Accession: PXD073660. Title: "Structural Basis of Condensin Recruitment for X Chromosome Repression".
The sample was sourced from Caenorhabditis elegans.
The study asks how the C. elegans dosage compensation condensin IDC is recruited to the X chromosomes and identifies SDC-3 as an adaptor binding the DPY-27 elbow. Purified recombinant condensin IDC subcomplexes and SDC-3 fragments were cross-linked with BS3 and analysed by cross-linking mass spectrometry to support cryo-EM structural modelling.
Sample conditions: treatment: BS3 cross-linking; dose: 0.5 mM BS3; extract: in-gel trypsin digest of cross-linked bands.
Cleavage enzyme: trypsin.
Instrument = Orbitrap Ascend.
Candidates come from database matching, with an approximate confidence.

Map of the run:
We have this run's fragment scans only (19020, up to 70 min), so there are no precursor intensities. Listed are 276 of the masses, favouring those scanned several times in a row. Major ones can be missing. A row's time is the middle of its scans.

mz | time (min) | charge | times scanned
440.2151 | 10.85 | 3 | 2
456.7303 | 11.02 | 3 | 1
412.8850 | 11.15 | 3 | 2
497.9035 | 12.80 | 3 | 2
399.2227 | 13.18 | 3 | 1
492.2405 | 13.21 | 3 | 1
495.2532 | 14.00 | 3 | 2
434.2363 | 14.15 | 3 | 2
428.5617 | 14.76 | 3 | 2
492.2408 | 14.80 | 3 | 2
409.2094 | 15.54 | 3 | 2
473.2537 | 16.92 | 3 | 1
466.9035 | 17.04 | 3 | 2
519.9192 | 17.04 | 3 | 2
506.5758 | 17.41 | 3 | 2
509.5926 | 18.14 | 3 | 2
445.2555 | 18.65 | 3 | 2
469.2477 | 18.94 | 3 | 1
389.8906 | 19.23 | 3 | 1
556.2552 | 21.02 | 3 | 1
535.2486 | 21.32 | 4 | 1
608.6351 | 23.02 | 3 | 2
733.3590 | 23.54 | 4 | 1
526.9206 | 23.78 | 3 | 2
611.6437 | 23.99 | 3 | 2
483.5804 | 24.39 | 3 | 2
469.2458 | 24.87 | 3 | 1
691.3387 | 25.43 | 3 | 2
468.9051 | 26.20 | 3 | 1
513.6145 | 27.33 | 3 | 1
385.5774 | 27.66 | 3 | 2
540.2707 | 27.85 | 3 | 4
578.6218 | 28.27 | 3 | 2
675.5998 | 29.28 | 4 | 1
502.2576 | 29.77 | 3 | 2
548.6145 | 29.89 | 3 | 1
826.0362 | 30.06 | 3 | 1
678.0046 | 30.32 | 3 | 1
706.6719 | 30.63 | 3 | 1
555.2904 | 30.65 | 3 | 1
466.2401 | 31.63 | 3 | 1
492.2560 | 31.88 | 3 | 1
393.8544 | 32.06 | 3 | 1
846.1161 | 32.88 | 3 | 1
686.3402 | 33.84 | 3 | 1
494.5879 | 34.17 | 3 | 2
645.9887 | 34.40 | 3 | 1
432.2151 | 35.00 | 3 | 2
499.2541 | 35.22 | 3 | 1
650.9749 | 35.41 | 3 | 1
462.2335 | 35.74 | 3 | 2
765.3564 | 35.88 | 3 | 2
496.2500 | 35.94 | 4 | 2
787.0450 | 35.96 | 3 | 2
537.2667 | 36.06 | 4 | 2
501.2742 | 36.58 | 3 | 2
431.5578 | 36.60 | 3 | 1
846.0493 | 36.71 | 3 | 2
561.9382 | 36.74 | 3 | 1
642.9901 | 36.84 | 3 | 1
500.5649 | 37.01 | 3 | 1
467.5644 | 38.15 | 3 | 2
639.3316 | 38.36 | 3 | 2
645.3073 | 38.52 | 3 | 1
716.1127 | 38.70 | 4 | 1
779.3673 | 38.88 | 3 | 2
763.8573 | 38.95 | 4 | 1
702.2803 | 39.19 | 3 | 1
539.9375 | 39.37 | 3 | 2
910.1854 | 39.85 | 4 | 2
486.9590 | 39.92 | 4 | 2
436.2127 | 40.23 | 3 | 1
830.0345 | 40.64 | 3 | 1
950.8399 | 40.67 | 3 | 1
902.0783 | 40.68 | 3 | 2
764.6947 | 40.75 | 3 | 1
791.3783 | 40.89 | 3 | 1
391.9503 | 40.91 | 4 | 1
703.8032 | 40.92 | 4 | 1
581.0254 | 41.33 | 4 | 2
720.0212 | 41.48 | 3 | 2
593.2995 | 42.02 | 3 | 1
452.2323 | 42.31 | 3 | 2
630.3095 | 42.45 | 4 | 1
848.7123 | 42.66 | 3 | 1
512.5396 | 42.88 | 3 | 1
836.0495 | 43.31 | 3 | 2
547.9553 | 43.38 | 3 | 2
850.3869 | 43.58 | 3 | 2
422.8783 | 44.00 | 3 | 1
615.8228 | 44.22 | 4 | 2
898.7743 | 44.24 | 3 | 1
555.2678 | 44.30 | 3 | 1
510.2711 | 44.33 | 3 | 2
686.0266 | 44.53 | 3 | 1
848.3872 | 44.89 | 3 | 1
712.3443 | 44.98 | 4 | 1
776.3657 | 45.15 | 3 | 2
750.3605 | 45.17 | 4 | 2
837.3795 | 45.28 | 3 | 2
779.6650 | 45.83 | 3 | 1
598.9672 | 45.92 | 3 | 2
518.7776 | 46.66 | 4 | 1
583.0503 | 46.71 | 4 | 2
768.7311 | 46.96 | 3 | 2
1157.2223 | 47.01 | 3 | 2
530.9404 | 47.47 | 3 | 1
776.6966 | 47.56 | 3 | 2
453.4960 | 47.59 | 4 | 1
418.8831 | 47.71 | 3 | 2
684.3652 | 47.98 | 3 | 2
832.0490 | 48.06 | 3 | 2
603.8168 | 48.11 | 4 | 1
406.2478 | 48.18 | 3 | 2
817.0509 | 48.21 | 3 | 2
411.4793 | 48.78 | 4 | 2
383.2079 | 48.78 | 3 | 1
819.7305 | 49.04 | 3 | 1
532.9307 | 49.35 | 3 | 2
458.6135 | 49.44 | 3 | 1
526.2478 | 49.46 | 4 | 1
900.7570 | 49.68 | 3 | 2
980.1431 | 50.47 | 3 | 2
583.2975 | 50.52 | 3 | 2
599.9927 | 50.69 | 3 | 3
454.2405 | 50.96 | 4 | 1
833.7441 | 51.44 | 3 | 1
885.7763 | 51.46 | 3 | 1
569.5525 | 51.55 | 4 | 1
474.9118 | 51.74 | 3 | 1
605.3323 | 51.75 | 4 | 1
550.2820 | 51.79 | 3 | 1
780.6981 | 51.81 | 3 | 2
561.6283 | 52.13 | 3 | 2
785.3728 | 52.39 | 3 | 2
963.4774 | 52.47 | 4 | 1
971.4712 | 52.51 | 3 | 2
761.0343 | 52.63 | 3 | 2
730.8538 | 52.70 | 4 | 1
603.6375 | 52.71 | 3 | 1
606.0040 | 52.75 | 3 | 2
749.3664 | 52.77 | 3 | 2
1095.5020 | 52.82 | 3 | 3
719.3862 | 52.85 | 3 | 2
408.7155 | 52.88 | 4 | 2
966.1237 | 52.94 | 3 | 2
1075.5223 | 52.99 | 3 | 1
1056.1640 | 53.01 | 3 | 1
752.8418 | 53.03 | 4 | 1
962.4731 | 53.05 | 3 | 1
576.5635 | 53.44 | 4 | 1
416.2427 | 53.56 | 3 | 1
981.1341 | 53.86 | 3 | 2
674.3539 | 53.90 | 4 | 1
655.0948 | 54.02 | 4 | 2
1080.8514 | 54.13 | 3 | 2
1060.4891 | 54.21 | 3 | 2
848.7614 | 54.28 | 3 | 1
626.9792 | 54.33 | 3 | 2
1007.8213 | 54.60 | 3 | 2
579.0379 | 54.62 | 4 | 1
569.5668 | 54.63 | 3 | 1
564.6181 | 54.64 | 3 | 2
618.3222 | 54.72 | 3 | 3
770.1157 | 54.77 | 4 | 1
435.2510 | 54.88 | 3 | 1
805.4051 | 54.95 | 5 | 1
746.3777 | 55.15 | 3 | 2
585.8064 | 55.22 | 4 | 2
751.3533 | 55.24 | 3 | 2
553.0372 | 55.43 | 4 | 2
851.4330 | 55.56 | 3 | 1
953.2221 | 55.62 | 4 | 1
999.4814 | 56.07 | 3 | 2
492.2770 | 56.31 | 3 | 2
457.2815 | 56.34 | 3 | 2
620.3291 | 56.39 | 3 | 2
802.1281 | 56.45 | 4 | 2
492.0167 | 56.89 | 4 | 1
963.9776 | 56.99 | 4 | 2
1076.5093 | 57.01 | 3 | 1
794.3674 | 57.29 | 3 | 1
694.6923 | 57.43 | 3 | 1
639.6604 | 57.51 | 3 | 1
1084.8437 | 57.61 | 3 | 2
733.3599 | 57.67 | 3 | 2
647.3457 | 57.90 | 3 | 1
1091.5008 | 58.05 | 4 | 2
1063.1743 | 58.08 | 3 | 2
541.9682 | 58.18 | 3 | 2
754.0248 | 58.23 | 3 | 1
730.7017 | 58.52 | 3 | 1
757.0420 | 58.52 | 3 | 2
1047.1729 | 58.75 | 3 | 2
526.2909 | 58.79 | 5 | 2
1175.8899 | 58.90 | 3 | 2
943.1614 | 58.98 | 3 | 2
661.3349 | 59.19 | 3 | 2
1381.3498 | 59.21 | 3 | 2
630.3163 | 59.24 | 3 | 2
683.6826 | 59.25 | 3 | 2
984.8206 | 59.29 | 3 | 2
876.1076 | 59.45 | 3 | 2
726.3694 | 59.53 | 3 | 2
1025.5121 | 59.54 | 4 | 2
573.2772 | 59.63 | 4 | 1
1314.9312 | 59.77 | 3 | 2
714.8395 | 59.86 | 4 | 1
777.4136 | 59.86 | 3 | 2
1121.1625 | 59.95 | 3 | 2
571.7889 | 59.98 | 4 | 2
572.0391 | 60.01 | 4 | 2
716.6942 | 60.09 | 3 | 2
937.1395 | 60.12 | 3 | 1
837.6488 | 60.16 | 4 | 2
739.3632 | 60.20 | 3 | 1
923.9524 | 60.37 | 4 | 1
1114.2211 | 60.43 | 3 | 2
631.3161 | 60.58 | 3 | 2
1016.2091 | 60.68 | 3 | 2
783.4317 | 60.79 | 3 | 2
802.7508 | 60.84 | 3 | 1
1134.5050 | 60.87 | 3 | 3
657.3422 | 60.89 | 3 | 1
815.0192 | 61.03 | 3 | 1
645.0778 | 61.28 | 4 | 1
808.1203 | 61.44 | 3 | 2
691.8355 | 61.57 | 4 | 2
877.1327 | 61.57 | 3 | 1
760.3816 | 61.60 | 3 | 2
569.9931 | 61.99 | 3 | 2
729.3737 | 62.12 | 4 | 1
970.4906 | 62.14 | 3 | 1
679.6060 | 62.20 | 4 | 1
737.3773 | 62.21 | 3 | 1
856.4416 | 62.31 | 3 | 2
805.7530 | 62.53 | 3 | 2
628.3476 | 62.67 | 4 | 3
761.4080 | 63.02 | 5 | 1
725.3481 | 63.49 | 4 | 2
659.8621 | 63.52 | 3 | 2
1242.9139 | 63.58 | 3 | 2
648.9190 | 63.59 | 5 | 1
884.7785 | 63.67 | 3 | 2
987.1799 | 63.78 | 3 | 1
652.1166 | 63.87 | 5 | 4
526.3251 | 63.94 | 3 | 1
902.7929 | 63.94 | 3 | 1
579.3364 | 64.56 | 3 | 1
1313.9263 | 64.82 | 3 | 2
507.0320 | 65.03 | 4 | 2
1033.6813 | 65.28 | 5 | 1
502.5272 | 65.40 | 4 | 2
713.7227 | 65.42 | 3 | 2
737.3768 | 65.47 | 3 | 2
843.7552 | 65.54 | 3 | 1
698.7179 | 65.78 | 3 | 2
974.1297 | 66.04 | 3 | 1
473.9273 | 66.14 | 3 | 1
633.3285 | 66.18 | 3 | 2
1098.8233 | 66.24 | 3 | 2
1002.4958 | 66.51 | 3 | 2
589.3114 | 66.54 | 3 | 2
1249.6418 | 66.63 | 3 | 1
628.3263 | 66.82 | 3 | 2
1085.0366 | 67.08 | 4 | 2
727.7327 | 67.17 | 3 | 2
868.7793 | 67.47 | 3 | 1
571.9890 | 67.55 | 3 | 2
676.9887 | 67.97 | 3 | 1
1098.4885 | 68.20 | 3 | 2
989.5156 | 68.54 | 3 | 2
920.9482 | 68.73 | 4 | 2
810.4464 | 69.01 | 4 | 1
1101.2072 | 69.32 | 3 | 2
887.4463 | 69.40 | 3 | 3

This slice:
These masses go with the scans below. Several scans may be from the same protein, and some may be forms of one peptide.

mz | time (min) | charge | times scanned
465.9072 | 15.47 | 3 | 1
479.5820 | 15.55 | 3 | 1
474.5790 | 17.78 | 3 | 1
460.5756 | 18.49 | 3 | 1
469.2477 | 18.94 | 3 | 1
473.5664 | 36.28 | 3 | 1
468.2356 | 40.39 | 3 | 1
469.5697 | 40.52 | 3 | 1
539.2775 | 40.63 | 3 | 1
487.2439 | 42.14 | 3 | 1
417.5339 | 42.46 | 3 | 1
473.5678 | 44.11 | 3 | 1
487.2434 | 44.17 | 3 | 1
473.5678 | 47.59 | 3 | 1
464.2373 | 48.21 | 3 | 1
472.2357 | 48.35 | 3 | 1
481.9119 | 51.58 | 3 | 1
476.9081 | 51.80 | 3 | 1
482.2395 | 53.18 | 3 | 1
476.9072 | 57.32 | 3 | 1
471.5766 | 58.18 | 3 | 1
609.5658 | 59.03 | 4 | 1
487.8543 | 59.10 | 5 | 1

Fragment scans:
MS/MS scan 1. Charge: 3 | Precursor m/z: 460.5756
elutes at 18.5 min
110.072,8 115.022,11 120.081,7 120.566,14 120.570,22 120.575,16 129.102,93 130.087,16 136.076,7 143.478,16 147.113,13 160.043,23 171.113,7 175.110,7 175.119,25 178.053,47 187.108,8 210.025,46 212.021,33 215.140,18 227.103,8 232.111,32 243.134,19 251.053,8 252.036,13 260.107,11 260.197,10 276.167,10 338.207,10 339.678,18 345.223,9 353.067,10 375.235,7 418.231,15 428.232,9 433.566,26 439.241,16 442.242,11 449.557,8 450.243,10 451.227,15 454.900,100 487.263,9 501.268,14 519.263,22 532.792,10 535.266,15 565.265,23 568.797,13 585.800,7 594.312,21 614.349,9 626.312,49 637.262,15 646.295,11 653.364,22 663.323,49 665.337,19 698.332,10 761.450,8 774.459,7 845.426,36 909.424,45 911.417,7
Proposed peptides:
1) KDVKPM[+15.9949]SQQFR (confidence 0.75)
Peak labels: 120.08 immonium F, 175.12 y1, 227.10 b2-NH3, 439.24 p-CH4SO^3+, 450.24 y3, 454.90 p-NH3^3+, 487.26 y8-CH4SO^2+, 519.26 y8^2+, 568.80 y9^2+, 594.31 y10-CH4SO^2+, 626.31 y10^2+, 665.34 y5, 845.43 y7-CH4SO, 909.42 y7

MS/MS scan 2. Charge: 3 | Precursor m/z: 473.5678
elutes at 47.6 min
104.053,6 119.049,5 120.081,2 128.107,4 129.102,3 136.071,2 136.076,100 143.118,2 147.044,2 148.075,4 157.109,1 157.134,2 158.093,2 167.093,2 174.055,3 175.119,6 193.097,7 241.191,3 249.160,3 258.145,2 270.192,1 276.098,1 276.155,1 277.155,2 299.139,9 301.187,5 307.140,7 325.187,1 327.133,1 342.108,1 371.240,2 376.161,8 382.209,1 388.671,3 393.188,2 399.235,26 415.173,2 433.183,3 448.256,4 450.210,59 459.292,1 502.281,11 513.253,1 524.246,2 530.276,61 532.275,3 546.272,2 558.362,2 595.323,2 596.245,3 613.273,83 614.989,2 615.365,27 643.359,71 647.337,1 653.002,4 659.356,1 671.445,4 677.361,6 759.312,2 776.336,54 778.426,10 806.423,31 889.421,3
Proposed peptides:
1) RLEMIYYGW[+31.9898]R (confidence 0.90)
Peak labels: 104.05 immonium M, 136.08 immonium Y, 157.11 y1-H2O, 158.09 y1-NH3, 175.12 y1, 249.16 internal IY-CO, 270.19 b2, 276.10 internal GW[+31.9898], 277.16 internal IY, 299.14 internal YY-CO, 307.14 y4^2+, 327.13 internal YY, 371.24 a3, 376.16 y2-NH3, 382.21 b3-NH3, 388.67 y5^2+, 393.19 y2, 399.24 b3, 433.18 y3-NH3, 450.21 y3, 502.28 a4, 513.25 b4-NH3, 530.28 b4, 596.25 y4-NH3, 613.27 y4, 615.37 a5, 643.36 b5, 759.31 y5-NH3, 776.34 y5, 778.43 a6, 806.42 b6, 889.42 y6

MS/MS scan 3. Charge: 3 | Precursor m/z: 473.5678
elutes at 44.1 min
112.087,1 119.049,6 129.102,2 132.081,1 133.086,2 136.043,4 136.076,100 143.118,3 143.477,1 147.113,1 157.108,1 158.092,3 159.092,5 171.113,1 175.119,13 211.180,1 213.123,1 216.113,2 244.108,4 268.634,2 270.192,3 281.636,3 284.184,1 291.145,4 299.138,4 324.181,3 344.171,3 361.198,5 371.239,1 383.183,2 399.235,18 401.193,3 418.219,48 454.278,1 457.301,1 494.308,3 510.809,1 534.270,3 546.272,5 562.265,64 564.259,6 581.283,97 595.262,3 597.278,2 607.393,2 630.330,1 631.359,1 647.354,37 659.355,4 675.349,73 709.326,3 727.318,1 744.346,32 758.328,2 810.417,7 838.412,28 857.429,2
Same precursor as scan 2, but 3 min earlier. A modification may sit on another residue here, which would move the fragments between the two sites. The peaks in common include scan 2's b2, b3 and y1.
Proposed peptides:
1) RLEM[+31.9898]IYYGWR (confidence 0.90)
Peak labels: 112.09 immonium R-NH3, 136.08 immonium Y, 157.11 y1-H2O, 158.09 y1-NH3, 159.09 immonium W, 175.12 y1, 216.11 internal GW-CO, 244.11 internal GW, 270.19 b2, 281.64 b4^2+, 291.15 y4^2+, 344.17 y2-NH3, 361.20 y2, 371.24 a3, 399.24 b3, 401.19 y3-NH3, 418.22 y3, 534.27 a4, 562.27 b4, 564.26 y4-NH3, 581.28 y4, 647.35 a5, 675.35 b5, 727.32 y5-NH3, 744.35 y5, 810.42 a6, 838.41 b6, 857.43 y6

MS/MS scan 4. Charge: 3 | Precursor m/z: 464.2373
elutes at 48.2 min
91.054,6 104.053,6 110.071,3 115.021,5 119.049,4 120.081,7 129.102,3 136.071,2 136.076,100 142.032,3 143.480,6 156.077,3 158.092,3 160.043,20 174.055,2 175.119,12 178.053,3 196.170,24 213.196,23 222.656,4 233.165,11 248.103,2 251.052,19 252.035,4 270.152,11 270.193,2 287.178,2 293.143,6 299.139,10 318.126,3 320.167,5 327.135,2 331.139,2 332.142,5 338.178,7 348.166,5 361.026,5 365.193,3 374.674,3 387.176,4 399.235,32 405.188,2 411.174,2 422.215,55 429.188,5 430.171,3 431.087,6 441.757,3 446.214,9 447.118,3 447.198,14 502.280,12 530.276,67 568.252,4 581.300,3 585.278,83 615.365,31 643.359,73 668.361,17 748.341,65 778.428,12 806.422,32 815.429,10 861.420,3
Relative to scan 2, this peptide measures about 27.99 Da lighter. Recurring here: that scan's b2, b3, b4, b5, b6 and y1. Moved by the same mass, divided by the ion's charge: scan 2's y2 to 365.19, y3 to 422.22, y4 to 585.28, y4^2+ to 293.14, y5 to 748.34.
Proposed peptides:
1) RLEMIYYGW[+3.9949]R (confidence 0.90)
Peak labels: 104.05 immonium M, 136.08 immonium Y, 158.09 y1-NH3, 175.12 y1, 248.10 internal GW[+3.9949], 270.19 b2, 293.14 y4^2+, 299.14 internal YY-CO, 327.14 internal YY, 348.17 y2-NH3, 365.19 y2, 374.67 y5^2+, 399.24 b3, 405.19 y3-NH3, 422.22 y3, 502.28 a4, 530.28 b4, 568.25 y4-NH3, 585.28 y4, 615.37 a5, 643.36 b5, 748.34 y5, 778.43 a6, 806.42 b6, 861.42 y6

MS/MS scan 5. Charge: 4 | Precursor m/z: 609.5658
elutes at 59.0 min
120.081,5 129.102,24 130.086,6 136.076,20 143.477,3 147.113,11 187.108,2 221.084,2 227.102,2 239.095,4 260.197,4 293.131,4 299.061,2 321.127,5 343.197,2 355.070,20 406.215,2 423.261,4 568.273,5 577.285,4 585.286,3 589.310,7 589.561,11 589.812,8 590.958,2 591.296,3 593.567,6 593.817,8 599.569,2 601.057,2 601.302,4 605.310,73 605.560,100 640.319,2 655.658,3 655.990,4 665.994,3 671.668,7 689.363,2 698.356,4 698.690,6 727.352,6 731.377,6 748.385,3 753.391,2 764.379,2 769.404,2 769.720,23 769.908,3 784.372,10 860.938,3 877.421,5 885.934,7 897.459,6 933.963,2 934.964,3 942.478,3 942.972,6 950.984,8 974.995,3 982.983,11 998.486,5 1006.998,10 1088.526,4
Proposed peptides:
1) KDVKPM[+15.9949]SQQFRDFFIEYLK (confidence 0.99)
Peak labels: 120.08 immonium F, 129.10 y1-H2O, 130.09 y1-NH3, 136.08 immonium Y, 147.11 y1, 227.10 b2-NH3, 260.20 y2, 343.20 b3, 423.26 y3, 590.96 b14^3+, 591.30 b14^3+ 13C, 593.57 p-CH4SO^4+, 593.82 p-CH4SO^4+ 13C, 605.31 p-NH3^4+, 605.56 p-NH3^4+ 13C, 655.66 y15^3+, 655.99 y15^3+ 13C, 671.67 b16^3+, 689.36 y10^2+, 698.36 y16^3+, 698.69 y16^3+ 13C, 731.38 y17^3+, 753.39 y11^2+, 769.72 y18^3+, 860.94 y13^2+, 877.42 b14-NH3^2+, 885.93 b14^2+, 933.96 b15-NH3^2+, 942.48 b15^2+, 942.97 b15^2+ 13C, 950.98 y15-CH4SO^2+, 982.98 y15^2+, 998.49 b16-NH3^2+, 1007.00 b16^2+, 1088.53 b17^2+

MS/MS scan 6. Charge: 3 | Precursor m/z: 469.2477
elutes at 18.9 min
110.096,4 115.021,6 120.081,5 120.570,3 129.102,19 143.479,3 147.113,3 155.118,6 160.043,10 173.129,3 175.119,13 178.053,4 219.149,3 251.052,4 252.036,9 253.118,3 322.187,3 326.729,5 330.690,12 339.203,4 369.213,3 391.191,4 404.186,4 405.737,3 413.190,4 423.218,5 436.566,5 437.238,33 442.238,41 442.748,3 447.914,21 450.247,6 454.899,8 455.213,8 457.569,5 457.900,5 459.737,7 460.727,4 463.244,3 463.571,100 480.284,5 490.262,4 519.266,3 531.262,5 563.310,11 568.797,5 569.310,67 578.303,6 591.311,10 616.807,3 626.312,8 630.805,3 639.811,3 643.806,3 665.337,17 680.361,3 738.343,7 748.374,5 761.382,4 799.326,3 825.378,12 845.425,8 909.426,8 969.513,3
Proposed peptides:
1) [+26.0157]-KDVKPM[+15.9949]SQQFR (confidence 0.85)
Peak labels: 120.08 immonium F, 155.12 b1, 175.12 y1, 253.12 b2-NH3, 322.19 y2, 369.21 b3, 423.22 y7-CH4SO^2+, 447.91 p-CH4SO^3+, 450.25 y3, 455.21 y7^2+, 463.24 p-H2O^3+, 463.57 p-NH3^3+, 480.28 b4-NH3, 519.27 y8^2+, 568.80 y9^2+, 578.30 y4, 626.31 y10^2+, 665.34 y5, 748.37 y6-CH4SO, 845.43 y7-CH4SO, 909.43 y7

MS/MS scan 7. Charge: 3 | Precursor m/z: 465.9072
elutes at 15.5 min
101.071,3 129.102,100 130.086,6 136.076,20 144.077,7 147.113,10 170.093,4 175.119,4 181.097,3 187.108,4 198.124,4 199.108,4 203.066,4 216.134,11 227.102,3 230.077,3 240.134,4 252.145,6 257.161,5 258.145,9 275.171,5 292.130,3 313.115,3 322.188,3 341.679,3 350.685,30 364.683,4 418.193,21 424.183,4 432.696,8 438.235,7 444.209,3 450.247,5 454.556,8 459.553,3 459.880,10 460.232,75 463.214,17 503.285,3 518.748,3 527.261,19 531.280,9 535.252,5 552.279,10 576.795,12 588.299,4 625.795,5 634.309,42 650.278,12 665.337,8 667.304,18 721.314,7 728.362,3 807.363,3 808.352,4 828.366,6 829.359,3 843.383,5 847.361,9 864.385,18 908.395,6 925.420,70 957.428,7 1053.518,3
Relative to scan 6, the neutral mass is about 10.02 Da lighter. Recurring here: scan 6's y1, y2, y3 and y5.
Proposed peptides:
1) KDVKPM[+31.9898]SQQFR (confidence 0.90)
Peak labels: 101.07 immonium Q, 175.12 y1, 216.13 a2, 227.10 b2-NH3, 322.19 y2, 450.25 y3, 460.23 p-NH3^3+, 463.21 y7^2+, 518.75 y8-NH3^2+, 527.26 y8^2+, 576.80 y9^2+, 625.80 y10-NH3^2+, 634.31 y10^2+, 665.34 y5, 828.37 y6, 908.40 y7-NH3, 925.42 y7, 1053.52 y8

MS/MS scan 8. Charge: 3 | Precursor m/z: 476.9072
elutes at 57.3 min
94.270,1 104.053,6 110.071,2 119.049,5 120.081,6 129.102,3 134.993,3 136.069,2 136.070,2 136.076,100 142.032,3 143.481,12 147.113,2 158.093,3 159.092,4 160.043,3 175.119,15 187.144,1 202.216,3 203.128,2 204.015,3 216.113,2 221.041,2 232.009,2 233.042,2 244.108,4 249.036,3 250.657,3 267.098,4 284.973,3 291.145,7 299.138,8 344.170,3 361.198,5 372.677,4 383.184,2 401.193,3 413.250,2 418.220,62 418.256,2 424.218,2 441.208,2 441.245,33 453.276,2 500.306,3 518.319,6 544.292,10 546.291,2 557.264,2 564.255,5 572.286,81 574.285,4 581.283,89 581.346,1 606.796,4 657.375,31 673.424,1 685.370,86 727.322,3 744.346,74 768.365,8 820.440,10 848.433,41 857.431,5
Compared with scan 3, the neutral mass is about 10.02 Da heavier. The peaks in common include that scan's y1, y2, y3, y4, y4^2+, y5 and y6. Shifted by that mass: scan 3's b4 to 572.29, b5 to 685.37, b6 to 848.43.
Proposed peptides:
1) [+42.0106]-RLEMIYYGWR (confidence 0.80)
Peak labels: 104.05 immonium M, 136.08 immonium Y, 158.09 y1-NH3, 159.09 immonium W, 175.12 y1, 216.11 internal GW-CO, 244.11 internal GW, 291.15 y4^2+, 344.17 y2-NH3, 361.20 y2, 372.68 y5^2+, 401.19 y3-NH3, 413.25 a3, 418.22 y3, 424.22 b3-NH3, 441.25 b3, 544.29 a4, 564.26 y4-NH3, 572.29 b4, 581.28 y4, 606.80 y9-H2O^2+, 657.38 a5, 685.37 b5, 727.32 y5-NH3, 744.35 y5, 820.44 a6, 848.43 b6, 857.43 y6

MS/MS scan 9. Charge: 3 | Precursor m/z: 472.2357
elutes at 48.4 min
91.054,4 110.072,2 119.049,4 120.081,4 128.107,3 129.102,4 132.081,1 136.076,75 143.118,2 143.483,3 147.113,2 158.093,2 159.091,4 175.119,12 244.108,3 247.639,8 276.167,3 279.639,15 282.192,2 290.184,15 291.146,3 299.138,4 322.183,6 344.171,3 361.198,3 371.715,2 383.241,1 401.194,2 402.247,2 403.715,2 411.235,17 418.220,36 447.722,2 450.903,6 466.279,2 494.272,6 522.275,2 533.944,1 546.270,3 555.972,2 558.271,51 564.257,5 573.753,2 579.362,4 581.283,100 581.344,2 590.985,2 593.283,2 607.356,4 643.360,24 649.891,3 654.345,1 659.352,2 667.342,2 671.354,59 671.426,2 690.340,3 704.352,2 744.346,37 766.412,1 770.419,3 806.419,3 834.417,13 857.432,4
Against scan 3, this peptide measures about 4.00 Da lighter. The peaks in common include scan 3's y1, y2, y3, y4, y4^2+, y5 and y6. Shifted by that mass, divided by the ion's charge: that scan's b4 to 558.27, b4^2+ to 279.64, b5 to 671.35, b6 to 834.42.
Proposed peptides:
1) [+27.9949]-RLEMIYYGWR (confidence 0.70)
Peak labels: 136.08 immonium Y, 158.09 y1-NH3, 159.09 immonium W, 175.12 y1, 244.11 internal GW, 279.64 b4^2+, 291.15 y4^2+, 344.17 y2-NH3, 361.20 y2, 401.19 y3-NH3, 418.22 y3, 558.27 b4, 564.26 y4-NH3, 581.28 y4, 643.36 a5, 671.35 b5, 744.35 y5, 806.42 a6, 834.42 b6, 857.43 y6

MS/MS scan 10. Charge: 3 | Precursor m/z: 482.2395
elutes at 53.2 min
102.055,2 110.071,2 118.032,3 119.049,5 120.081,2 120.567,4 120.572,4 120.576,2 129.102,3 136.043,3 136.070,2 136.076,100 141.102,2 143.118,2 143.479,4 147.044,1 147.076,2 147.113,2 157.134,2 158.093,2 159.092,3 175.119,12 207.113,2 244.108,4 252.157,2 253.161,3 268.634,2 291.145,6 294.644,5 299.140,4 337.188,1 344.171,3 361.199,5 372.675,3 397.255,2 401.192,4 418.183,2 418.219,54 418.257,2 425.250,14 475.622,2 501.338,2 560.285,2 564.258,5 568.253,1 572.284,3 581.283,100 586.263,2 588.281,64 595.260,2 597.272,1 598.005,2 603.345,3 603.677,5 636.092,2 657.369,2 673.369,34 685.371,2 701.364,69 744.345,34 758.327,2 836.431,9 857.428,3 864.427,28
Relative to scan 3, this peptide measures about 26.02 Da heavier. Shared peaks include that scan's y1, y2, y3, y4, y4^2+, y5 and y6. Shifted by that mass, divided by the ion's charge: that scan's b4 to 588.28, b4^2+ to 294.64, b5 to 701.36, b6 to 864.43.
Proposed peptides:
1) [+42.0106]-RLEM[+15.9949]IYYGWR (confidence 0.75)
Peak labels: 102.06 immonium E, 136.08 immonium Y, 158.09 y1-NH3, 159.09 immonium W, 175.12 y1, 244.11 internal GW, 291.15 y4^2+, 294.64 b4^2+, 344.17 y2-NH3, 361.20 y2, 372.68 y5^2+, 401.19 y3-NH3, 418.22 y3, 560.29 a4, 564.26 y4-NH3, 581.28 y4, 588.28 b4, 673.37 a5, 701.36 b5, 744.35 y5, 836.43 a6, 857.43 y6, 864.43 b6

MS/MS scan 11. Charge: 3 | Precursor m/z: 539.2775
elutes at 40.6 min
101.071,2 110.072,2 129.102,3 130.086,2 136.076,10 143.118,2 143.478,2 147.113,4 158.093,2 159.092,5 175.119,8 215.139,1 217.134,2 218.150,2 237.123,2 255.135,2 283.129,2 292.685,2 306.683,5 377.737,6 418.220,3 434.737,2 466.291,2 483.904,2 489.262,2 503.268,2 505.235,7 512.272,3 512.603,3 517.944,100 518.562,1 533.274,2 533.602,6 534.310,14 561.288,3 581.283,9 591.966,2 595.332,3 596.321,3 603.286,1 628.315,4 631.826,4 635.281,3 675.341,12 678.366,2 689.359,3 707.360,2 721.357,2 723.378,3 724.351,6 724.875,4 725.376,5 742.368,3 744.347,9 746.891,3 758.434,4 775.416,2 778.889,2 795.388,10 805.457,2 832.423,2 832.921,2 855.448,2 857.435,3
Compared with scan 3, this peptide measures about 197.13 Da heavier. Shared peaks include that scan's y1, y3, y4, y5 and y6.
Proposed peptides:
1) [+57.0215]-RRLEM[+15.9949]IYYGWR (confidence 0.70)
Peak labels: 136.08 immonium Y, 158.09 y1-NH3, 159.09 immonium W, 175.12 y1, 306.68 b4^2+, 418.22 y3, 466.29 b3-NH3, 517.94 p-CH4SO^3+, 533.27 p-H2O^3+, 533.60 p-NH3^3+, 581.28 y4, 595.33 b4-NH3, 628.32 b9^2+, 721.36 b10^2+, 742.37 b5-NH3, 744.35 y5, 855.45 b6-NH3, 857.44 y6

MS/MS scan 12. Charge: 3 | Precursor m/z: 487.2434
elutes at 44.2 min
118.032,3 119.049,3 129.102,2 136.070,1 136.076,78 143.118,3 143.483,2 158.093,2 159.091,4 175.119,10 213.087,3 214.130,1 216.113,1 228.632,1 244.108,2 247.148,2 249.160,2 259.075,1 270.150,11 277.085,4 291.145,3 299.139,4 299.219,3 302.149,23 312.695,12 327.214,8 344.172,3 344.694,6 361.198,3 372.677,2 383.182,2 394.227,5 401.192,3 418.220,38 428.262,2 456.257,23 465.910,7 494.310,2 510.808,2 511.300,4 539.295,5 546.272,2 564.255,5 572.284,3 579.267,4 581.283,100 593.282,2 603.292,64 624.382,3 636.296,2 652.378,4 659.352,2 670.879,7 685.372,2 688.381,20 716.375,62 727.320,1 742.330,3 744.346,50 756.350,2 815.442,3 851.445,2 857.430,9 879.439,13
Relative to scan 3, the neutral mass is about 41.03 Da heavier. The peaks in common include that scan's y1, y2, y3, y4, y4^2+, y5 and y6. Shifted by that mass, divided by the ion's charge: that scan's b4 to 603.29, b4^2+ to 302.15, b5 to 716.38, b6 to 879.44.
Proposed peptides:
1) [+57.0215]-RLEM[+15.9949]IYYGWR (confidence 0.85)
Peak labels: 136.08 immonium Y, 158.09 y1-NH3, 159.09 immonium W, 175.12 y1, 214.13 b1, 216.11 internal GW-CO, 228.63 b3^2+, 244.11 internal GW, 259.08 internal EM[+15.9949]-H2O, 277.09 internal EM[+15.9949], 291.15 y4^2+, 299.22 a2, 302.15 b4^2+, 327.21 b2, 344.17 y2-NH3, 361.20 y2, 372.68 y5^2+, 401.19 y3-NH3, 418.22 y3, 428.26 a3, 456.26 b3, 465.91 p-CH4SO^3+, 539.30 b4-CH4SO, 564.26 y4-NH3, 581.28 y4, 603.29 b4, 652.38 b5-CH4SO, 688.38 a5, 716.38 b5, 727.32 y5-NH3, 744.35 y5, 815.44 b6-CH4SO, 851.45 a6, 857.43 y6, 879.44 b6

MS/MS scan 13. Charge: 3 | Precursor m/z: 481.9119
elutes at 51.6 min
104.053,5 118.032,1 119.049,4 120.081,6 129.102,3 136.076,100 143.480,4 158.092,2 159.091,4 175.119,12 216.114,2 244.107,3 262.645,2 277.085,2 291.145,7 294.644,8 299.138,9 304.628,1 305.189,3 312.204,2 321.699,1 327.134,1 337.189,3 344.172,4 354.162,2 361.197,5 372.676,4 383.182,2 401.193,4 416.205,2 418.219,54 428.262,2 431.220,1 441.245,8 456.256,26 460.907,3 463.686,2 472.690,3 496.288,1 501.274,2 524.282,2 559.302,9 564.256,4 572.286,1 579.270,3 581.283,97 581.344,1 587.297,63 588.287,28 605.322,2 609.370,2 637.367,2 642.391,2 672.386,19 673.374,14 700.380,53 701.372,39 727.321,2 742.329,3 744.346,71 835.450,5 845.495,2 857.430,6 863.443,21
Proposed peptides:
1) [+57.0215]-RLEMIYYGWR (confidence 0.40)
2) RLE[+57.0215]MIYYGWR (confidence 0.25)
Peak labels (top candidate): 104.05 immonium M, 136.08 immonium Y, 158.09 y1-NH3, 159.09 immonium W, 175.12 y1, 216.11 internal GW-CO, 244.11 internal GW, 291.15 y4^2+, 299.14 internal YY-CO, 327.13 internal YY, 344.17 y2-NH3, 361.20 y2, 372.68 y5^2+, 401.19 y3-NH3, 418.22 y3, 428.26 a3, 456.26 b3, 559.30 a4, 564.26 y4-NH3, 581.28 y4, 587.30 b4, 672.39 a5, 700.38 b5, 727.32 y5-NH3, 744.35 y5, 835.45 a6, 857.43 y6, 863.44 b6

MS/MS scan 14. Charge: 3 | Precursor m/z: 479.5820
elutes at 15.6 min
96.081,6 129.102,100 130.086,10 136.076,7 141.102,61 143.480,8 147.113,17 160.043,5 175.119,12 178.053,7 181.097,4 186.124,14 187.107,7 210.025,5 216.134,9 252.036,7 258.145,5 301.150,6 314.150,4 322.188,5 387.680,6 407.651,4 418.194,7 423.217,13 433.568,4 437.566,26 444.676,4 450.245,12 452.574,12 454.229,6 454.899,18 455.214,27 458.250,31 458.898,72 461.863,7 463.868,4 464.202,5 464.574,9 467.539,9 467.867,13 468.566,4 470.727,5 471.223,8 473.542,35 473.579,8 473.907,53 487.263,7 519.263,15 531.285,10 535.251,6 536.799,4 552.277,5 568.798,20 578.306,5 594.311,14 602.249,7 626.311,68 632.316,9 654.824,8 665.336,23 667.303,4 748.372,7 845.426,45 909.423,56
Relative to scan 6, the neutral mass is about 31.00 Da heavier. Recurring here: scan 6's y3, y4, y5, y7, y7^2+, y8^2+, y9^2+ and y10^2+.
Proposed peptides:
1) K[+57.0215]DVKPM[+15.9949]SQQFR (confidence 0.55)
2) KD[+57.0215]VKPM[+15.9949]SQQFR (confidence 0.10)
3) [+57.0215]-KDVKPM[+15.9949]SQQFR (confidence 0.05)
Peak labels (top candidate): 175.12 y1, 301.15 b2, 322.19 y2, 423.22 y7-CH4SO^2+, 450.25 y3, 455.21 y7^2+, 458.25 p-CH4SO^3+, 473.58 p-H2O^3+, 473.91 p-NH3^3+, 487.26 y8-CH4SO^2+, 519.26 y8^2+, 536.80 y9-CH4SO^2+, 568.80 y9^2+, 578.31 y4, 594.31 y10-CH4SO^2+, 626.31 y10^2+, 665.34 y5, 748.37 y6-CH4SO, 845.43 y7-CH4SO, 909.42 y7

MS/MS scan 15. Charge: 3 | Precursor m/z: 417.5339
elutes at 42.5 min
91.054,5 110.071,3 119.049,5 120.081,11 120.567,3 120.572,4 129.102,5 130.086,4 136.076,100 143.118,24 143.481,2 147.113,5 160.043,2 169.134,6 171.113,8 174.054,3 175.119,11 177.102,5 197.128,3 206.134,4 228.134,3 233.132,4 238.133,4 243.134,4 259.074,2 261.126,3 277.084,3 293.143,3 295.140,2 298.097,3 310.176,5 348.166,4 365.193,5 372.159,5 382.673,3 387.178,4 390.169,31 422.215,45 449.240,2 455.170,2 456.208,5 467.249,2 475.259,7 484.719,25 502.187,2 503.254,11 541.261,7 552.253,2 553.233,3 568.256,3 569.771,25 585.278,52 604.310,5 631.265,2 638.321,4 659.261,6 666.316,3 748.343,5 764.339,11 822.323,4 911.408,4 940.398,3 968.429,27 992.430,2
Compared with scan 4, this peptide measures about 140.11 Da lighter. Recurring here: scan 4's y1, y2, y3, y4, y4^2+ and y5. Shifted by that mass: that scan's b4 to 390.17 (b3 here), b5 to 503.25 (b4 here), b6 to 666.32 (b5 here).
Proposed peptides:
1) LEM[+15.9949]IYYGW[+3.9949]R (confidence 0.90)
Peak labels: 136.08 immonium Y, 175.12 y1, 233.13 internal M[+15.9949]I-CO, 243.13 b2, 259.07 internal EM[+15.9949]-H2O, 261.13 internal M[+15.9949]I, 277.08 internal EM[+15.9949], 293.14 y4^2+, 348.17 y2-NH3, 365.19 y2, 372.16 b3-H2O, 390.17 b3, 422.22 y3, 475.26 a4, 503.25 b4, 553.23 internal EM[+15.9949]IY, 568.26 y4-NH3, 585.28 y4, 638.32 a5, 666.32 b5, 748.34 y5

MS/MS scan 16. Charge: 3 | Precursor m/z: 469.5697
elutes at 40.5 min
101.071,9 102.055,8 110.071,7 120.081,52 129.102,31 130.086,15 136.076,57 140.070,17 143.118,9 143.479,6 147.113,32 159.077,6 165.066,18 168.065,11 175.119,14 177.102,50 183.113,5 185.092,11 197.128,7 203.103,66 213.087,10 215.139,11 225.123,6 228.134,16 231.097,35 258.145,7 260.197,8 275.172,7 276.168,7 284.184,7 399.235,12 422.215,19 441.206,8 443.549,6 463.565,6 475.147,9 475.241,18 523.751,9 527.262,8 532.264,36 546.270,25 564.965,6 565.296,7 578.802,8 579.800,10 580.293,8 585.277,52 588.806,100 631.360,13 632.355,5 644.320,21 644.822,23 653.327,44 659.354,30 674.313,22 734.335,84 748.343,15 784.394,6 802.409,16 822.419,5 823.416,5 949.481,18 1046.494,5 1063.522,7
Proposed peptides: no confident match

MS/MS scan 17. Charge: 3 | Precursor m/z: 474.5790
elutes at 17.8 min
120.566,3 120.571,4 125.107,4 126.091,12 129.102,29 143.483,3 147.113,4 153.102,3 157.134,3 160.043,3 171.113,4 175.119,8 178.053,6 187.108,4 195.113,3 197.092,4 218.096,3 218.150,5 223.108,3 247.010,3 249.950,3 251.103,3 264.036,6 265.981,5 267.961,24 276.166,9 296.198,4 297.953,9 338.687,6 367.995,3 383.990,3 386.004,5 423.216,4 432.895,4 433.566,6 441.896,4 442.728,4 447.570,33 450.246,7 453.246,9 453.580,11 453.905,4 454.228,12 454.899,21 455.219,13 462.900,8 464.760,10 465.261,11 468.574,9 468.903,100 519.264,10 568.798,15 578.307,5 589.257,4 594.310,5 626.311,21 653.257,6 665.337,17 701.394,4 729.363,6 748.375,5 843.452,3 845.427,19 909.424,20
Relative to scan 6, the neutral mass is about 15.99 Da heavier. Shared peaks include that scan's y3, y4, y5, y7, y7^2+, y8^2+, y9^2+ and y10^2+. Shifted by that mass: scan 6's b1 to 171.11.
Proposed peptides:
1) [+42.0106]-KDVKPM[+15.9949]SQQFR (confidence 0.55)
2) K[+42.0106]DVKPM[+15.9949]SQQFR (confidence 0.30)
Peak labels (top candidate): 171.11 b1, 175.12 y1, 423.22 y7-CH4SO^2+, 450.25 y3, 453.25 p-CH4SO^3+, 453.58 p-CH4SO^3+ 13C, 455.22 y7^2+, 468.57 p-H2O^3+, 468.90 p-NH3^3+, 519.26 y8^2+, 568.80 y9^2+, 578.31 y4, 594.31 y10-CH4SO^2+, 626.31 y10^2+, 665.34 y5, 748.38 y6-CH4SO, 845.43 y7-CH4SO, 909.42 y7

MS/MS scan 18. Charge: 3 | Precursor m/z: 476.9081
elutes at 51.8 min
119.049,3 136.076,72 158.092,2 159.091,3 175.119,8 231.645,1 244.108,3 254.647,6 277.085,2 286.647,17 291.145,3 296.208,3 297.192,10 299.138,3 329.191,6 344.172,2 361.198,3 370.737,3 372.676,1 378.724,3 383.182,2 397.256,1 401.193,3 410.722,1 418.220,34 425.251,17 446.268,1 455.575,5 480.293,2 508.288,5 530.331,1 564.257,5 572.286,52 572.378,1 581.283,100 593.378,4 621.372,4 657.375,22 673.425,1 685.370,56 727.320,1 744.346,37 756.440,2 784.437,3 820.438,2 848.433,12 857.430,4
Compared with scan 12, the neutral mass is about 31.01 Da lighter. Shared peaks include scan 12's y1, y2, y3, y4, y4^2+, y5, y5^2+ and y6. Moved by the same mass, divided by the ion's charge: scan 12's b2 to 296.21, b3 to 425.25, b4 to 572.29, b4^2+ to 286.65, b5 to 685.37.
Proposed peptides:
1) [+26.0157]-RLEM[+15.9949]IYYGWR (confidence 0.85)
Peak labels: 136.08 immonium Y, 158.09 y1-NH3, 159.09 immonium W, 175.12 y1, 244.11 internal GW, 277.09 internal EM[+15.9949], 286.65 b4^2+, 291.15 y4^2+, 296.21 b2, 344.17 y2-NH3, 361.20 y2, 372.68 y5^2+, 397.26 a3, 401.19 y3-NH3, 418.22 y3, 425.25 b3, 455.58 p-CH4SO^3+, 508.29 b4-CH4SO, 564.26 y4-NH3, 572.29 b4, 581.28 y4, 621.37 b5-CH4SO, 657.38 a5, 685.37 b5, 727.32 y5-NH3, 744.35 y5, 784.44 b6-CH4SO, 820.44 a6, 848.43 b6, 857.43 y6

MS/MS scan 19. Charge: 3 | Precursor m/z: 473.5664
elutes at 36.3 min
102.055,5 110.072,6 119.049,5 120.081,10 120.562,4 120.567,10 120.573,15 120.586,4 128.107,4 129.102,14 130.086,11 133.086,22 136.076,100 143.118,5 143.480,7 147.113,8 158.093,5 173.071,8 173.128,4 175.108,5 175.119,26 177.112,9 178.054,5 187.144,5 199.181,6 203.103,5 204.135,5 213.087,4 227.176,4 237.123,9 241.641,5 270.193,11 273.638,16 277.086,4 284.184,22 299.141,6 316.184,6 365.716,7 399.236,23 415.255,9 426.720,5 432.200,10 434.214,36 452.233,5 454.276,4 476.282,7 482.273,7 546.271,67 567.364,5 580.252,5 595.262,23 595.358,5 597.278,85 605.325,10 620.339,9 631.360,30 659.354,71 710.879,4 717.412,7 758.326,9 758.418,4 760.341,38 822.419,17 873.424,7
Same precursor as scan 2, but 11 min earlier. A modification may sit on another residue here, which would move the fragments between the two sites. Shared peaks include that scan's b2, b3 and y1.
Proposed peptides:
1) RLEM[+15.9949]IYYGW[+15.9949]R (confidence 0.75)
Peak labels: 102.06 immonium E, 136.08 immonium Y, 158.09 y1-NH3, 175.12 y1, 270.19 b2, 273.64 b4^2+, 277.09 internal EM[+15.9949], 299.14 y4^2+, 399.24 b3, 434.21 y3, 452.23 p-CH4SO^3+, 482.27 b4-CH4SO, 546.27 b4, 580.25 y4-NH3, 595.36 b5-CH4SO, 597.28 y4, 631.36 a5, 659.35 b5, 758.42 b6-CH4SO, 760.34 y5, 822.42 b6, 873.42 y6

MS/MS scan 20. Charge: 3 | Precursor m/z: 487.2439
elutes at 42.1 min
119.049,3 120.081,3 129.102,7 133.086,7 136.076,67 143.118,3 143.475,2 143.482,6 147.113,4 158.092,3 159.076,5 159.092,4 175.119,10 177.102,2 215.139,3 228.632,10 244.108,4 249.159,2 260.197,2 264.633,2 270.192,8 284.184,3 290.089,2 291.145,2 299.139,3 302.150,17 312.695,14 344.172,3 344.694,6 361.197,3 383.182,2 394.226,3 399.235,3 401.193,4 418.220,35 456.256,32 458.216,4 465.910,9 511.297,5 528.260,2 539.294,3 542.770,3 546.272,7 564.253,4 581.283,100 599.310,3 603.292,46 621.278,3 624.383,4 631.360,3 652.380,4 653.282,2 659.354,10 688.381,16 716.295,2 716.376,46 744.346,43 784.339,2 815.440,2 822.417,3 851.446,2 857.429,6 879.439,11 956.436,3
Same precursor as scan 12, but 2 min earlier. A modification may sit on another residue here, which would move the fragments between the two sites. Recurring here: that scan's b6, y1, y2, y3, y4, y4^2+, y5 and y6.
Proposed peptides:
1) RLE[+57.0215]M[+15.9949]IYYGWR (confidence 0.75)
2) [+57.0215]-RLEM[+15.9949]IYYGWR (confidence 0.15)
Peak labels (top candidate): 136.08 immonium Y, 158.09 y1-NH3, 159.09 immonium W, 175.12 y1, 228.63 b3^2+, 244.11 internal GW, 270.19 b2, 291.15 y4^2+, 302.15 b4^2+, 344.17 y2-NH3, 361.20 y2, 401.19 y3-NH3, 418.22 y3, 456.26 b3, 465.91 p-CH4SO^3+, 539.29 b4-CH4SO, 564.25 y4-NH3, 581.28 y4, 603.29 b4, 652.38 b5-CH4SO, 688.38 a5, 716.38 b5, 744.35 y5, 815.44 b6-CH4SO, 851.45 a6, 857.43 y6, 879.44 b6

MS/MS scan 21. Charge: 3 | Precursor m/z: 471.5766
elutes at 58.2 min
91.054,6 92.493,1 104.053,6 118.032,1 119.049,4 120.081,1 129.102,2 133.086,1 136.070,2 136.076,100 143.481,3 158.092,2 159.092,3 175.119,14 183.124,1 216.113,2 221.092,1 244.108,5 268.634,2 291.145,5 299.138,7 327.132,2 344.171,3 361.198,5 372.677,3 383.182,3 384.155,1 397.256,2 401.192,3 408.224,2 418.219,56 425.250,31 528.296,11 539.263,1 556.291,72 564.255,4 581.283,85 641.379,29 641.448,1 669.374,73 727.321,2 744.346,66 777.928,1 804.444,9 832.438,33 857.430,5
Relative to scan 18, the neutral mass is about 15.99 Da lighter. Recurring here: scan 18's y1, y2, y3, y4, y4^2+, y5, y5^2+ and y6. Moved by the same mass: scan 18's b4 to 556.29, b5 to 669.37, b6 to 832.44.
Proposed peptides:
1) [+26.0157]-RLEMIYYGWR (confidence 0.90)
Peak labels: 104.05 immonium M, 136.08 immonium Y, 158.09 y1-NH3, 159.09 immonium W, 175.12 y1, 183.12 b1, 216.11 internal GW-CO, 221.09 internal YG, 244.11 internal GW, 291.15 y4^2+, 299.14 internal YY-CO, 327.13 internal YY, 344.17 y2-NH3, 361.20 y2, 372.68 y5^2+, 384.16 internal YYG, 397.26 a3, 401.19 y3-NH3, 408.22 b3-NH3, 418.22 y3, 425.25 b3, 528.30 a4, 539.26 b4-NH3, 556.29 b4, 564.26 y4-NH3, 581.28 y4, 641.38 a5, 669.37 b5, 727.32 y5-NH3, 744.35 y5, 804.44 a6, 832.44 b6, 857.43 y6

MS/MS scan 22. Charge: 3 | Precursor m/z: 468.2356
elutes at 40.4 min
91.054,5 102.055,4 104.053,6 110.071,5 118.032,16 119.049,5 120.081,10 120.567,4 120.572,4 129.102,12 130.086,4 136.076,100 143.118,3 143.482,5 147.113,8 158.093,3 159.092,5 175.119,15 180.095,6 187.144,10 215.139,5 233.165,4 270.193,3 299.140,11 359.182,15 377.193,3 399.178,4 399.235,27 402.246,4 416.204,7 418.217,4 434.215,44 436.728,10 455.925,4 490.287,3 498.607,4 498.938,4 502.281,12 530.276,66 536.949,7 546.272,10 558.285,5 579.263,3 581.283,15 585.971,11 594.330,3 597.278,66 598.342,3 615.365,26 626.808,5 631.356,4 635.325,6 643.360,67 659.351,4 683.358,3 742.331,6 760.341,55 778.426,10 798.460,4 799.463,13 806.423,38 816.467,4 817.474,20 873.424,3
Against scan 12, this peptide measures about 57.02 Da lighter. Recurring here: that scan's y1. Moved by the same mass: that scan's b2 to 270.19, b3 to 399.24.
Proposed peptides:
1) RLEMIYYGW[+15.9949]R (confidence 0.90)
Peak labels: 102.06 immonium E, 104.05 immonium M, 136.08 immonium Y, 158.09 y1-NH3, 159.09 immonium W, 175.12 y1, 270.19 b2, 299.14 y4^2+, 359.18 y2-H2O, 377.19 y2, 399.24 b3, 416.20 y3-H2O, 434.22 y3, 502.28 a4, 530.28 b4, 579.26 y4-H2O, 597.28 y4, 615.37 a5, 643.36 b5, 760.34 y5, 778.43 a6, 806.42 b6, 873.42 y6

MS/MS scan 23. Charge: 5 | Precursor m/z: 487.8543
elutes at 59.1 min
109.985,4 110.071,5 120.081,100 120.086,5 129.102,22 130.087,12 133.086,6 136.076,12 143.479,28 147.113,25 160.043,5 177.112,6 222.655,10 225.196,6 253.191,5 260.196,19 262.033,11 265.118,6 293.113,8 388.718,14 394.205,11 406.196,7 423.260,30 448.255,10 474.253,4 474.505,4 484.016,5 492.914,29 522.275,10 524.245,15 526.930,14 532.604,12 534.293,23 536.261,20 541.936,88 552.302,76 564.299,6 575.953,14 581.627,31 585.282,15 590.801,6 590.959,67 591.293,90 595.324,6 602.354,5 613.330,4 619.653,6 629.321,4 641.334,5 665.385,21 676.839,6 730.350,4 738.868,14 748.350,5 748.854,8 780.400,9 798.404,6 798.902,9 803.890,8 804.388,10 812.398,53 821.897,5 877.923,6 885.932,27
The same neutral mass as scan 5, in a different charge state and at about the same time. Shared peaks include scan 5's b14^2+, b14^3+, y1, y2 and y3.
Proposed peptides:
1) KDVKPM[+15.9949]SQQFRDFFIEYLK (confidence 0.90)
Peak labels: 120.08 immonium F, 129.10 y1-H2O, 130.09 y1-NH3, 136.08 immonium Y, 147.11 y1, 260.20 y2, 265.12 internal EY-CO, 293.11 internal EY, 406.20 internal IEY, 423.26 y3, 492.91 b12^3+, 534.29 y4-H2O, 541.94 b13^3+, 552.30 y4, 590.96 b14^3+, 591.29 b14^3+ 13C, 665.39 y5, 730.35 b12-NH3^2+, 738.87 b12^2+, 803.89 b13-NH3^2+, 804.39 b13-NH3^2+ 13C, 812.40 b13^2+, 885.93 b14^2+

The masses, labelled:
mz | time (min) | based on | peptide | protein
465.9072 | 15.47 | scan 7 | KDVKPM[+31.9898]SQQFR | sdc-3
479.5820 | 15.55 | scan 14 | K[+57.0215]DVKPM[+15.9949]SQQFR (uncertain) | sdc-3, if the peptide is right
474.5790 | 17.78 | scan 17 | [+42.0106]-KDVKPM[+15.9949]SQQFR (site uncertain) | sdc-3
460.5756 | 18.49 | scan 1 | KDVKPM[+15.9949]SQQFR (uncertain) | sdc-3, if the peptide is right
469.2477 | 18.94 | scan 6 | [+26.0157]-KDVKPM[+15.9949]SQQFR | sdc-3
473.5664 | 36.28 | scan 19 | RLEM[+15.9949]IYYGW[+15.9949]R (uncertain) | sdc-3, if the peptide is right
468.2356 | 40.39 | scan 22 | RLEMIYYGW[+15.9949]R | sdc-3
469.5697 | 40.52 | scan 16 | unassigned | -
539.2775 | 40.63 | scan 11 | [+57.0215]-RRLEM[+15.9949]IYYGWR (uncertain) | sdc-3, if the peptide is right
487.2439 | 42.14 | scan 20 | RLE[+57.0215]M[+15.9949]IYYGWR (site uncertain) | sdc-3
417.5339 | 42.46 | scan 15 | LEM[+15.9949]IYYGW[+3.9949]R | sdc-3
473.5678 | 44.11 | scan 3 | RLEM[+31.9898]IYYGWR | sdc-3
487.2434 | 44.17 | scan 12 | [+57.0215]-RLEM[+15.9949]IYYGWR | sdc-3
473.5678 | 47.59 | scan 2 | RLEMIYYGW[+31.9898]R | sdc-3
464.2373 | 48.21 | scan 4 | RLEMIYYGW[+3.9949]R | sdc-3
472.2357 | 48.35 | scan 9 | [+27.9949]-RLEMIYYGWR (uncertain) | sdc-3, if the peptide is right
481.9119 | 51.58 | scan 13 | [+57.0215]-RLEMIYYGWR (only a guess) | sdc-3, if the peptide is right
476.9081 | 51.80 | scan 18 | [+26.0157]-RLEM[+15.9949]IYYGWR | sdc-3
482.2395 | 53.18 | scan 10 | [+42.0106]-RLEM[+15.9949]IYYGWR (uncertain) | sdc-3, if the peptide is right
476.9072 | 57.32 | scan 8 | [+42.0106]-RLEMIYYGWR (uncertain) | sdc-3, if the peptide is right
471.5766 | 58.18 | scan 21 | [+26.0157]-RLEMIYYGWR | sdc-3
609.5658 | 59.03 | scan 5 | KDVKPM[+15.9949]SQQFRDFFIEYLK | sdc-3
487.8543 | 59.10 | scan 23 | KDVKPM[+15.9949]SQQFRDFFIEYLK | sdc-3

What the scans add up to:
- Scans 2, 3, 4, 5, 6, 7, 12, 15, 17, 18, 20, 21, 22 and 23: 4 peptides of Zinc finger protein sdc-3 (sdc-3, P34706). These scans cover residues 1981-1990 and 2008-2026 of its 2150 residues. Scans 1, 8, 9, 10, 11, 13, 14 and 19 may belong here too.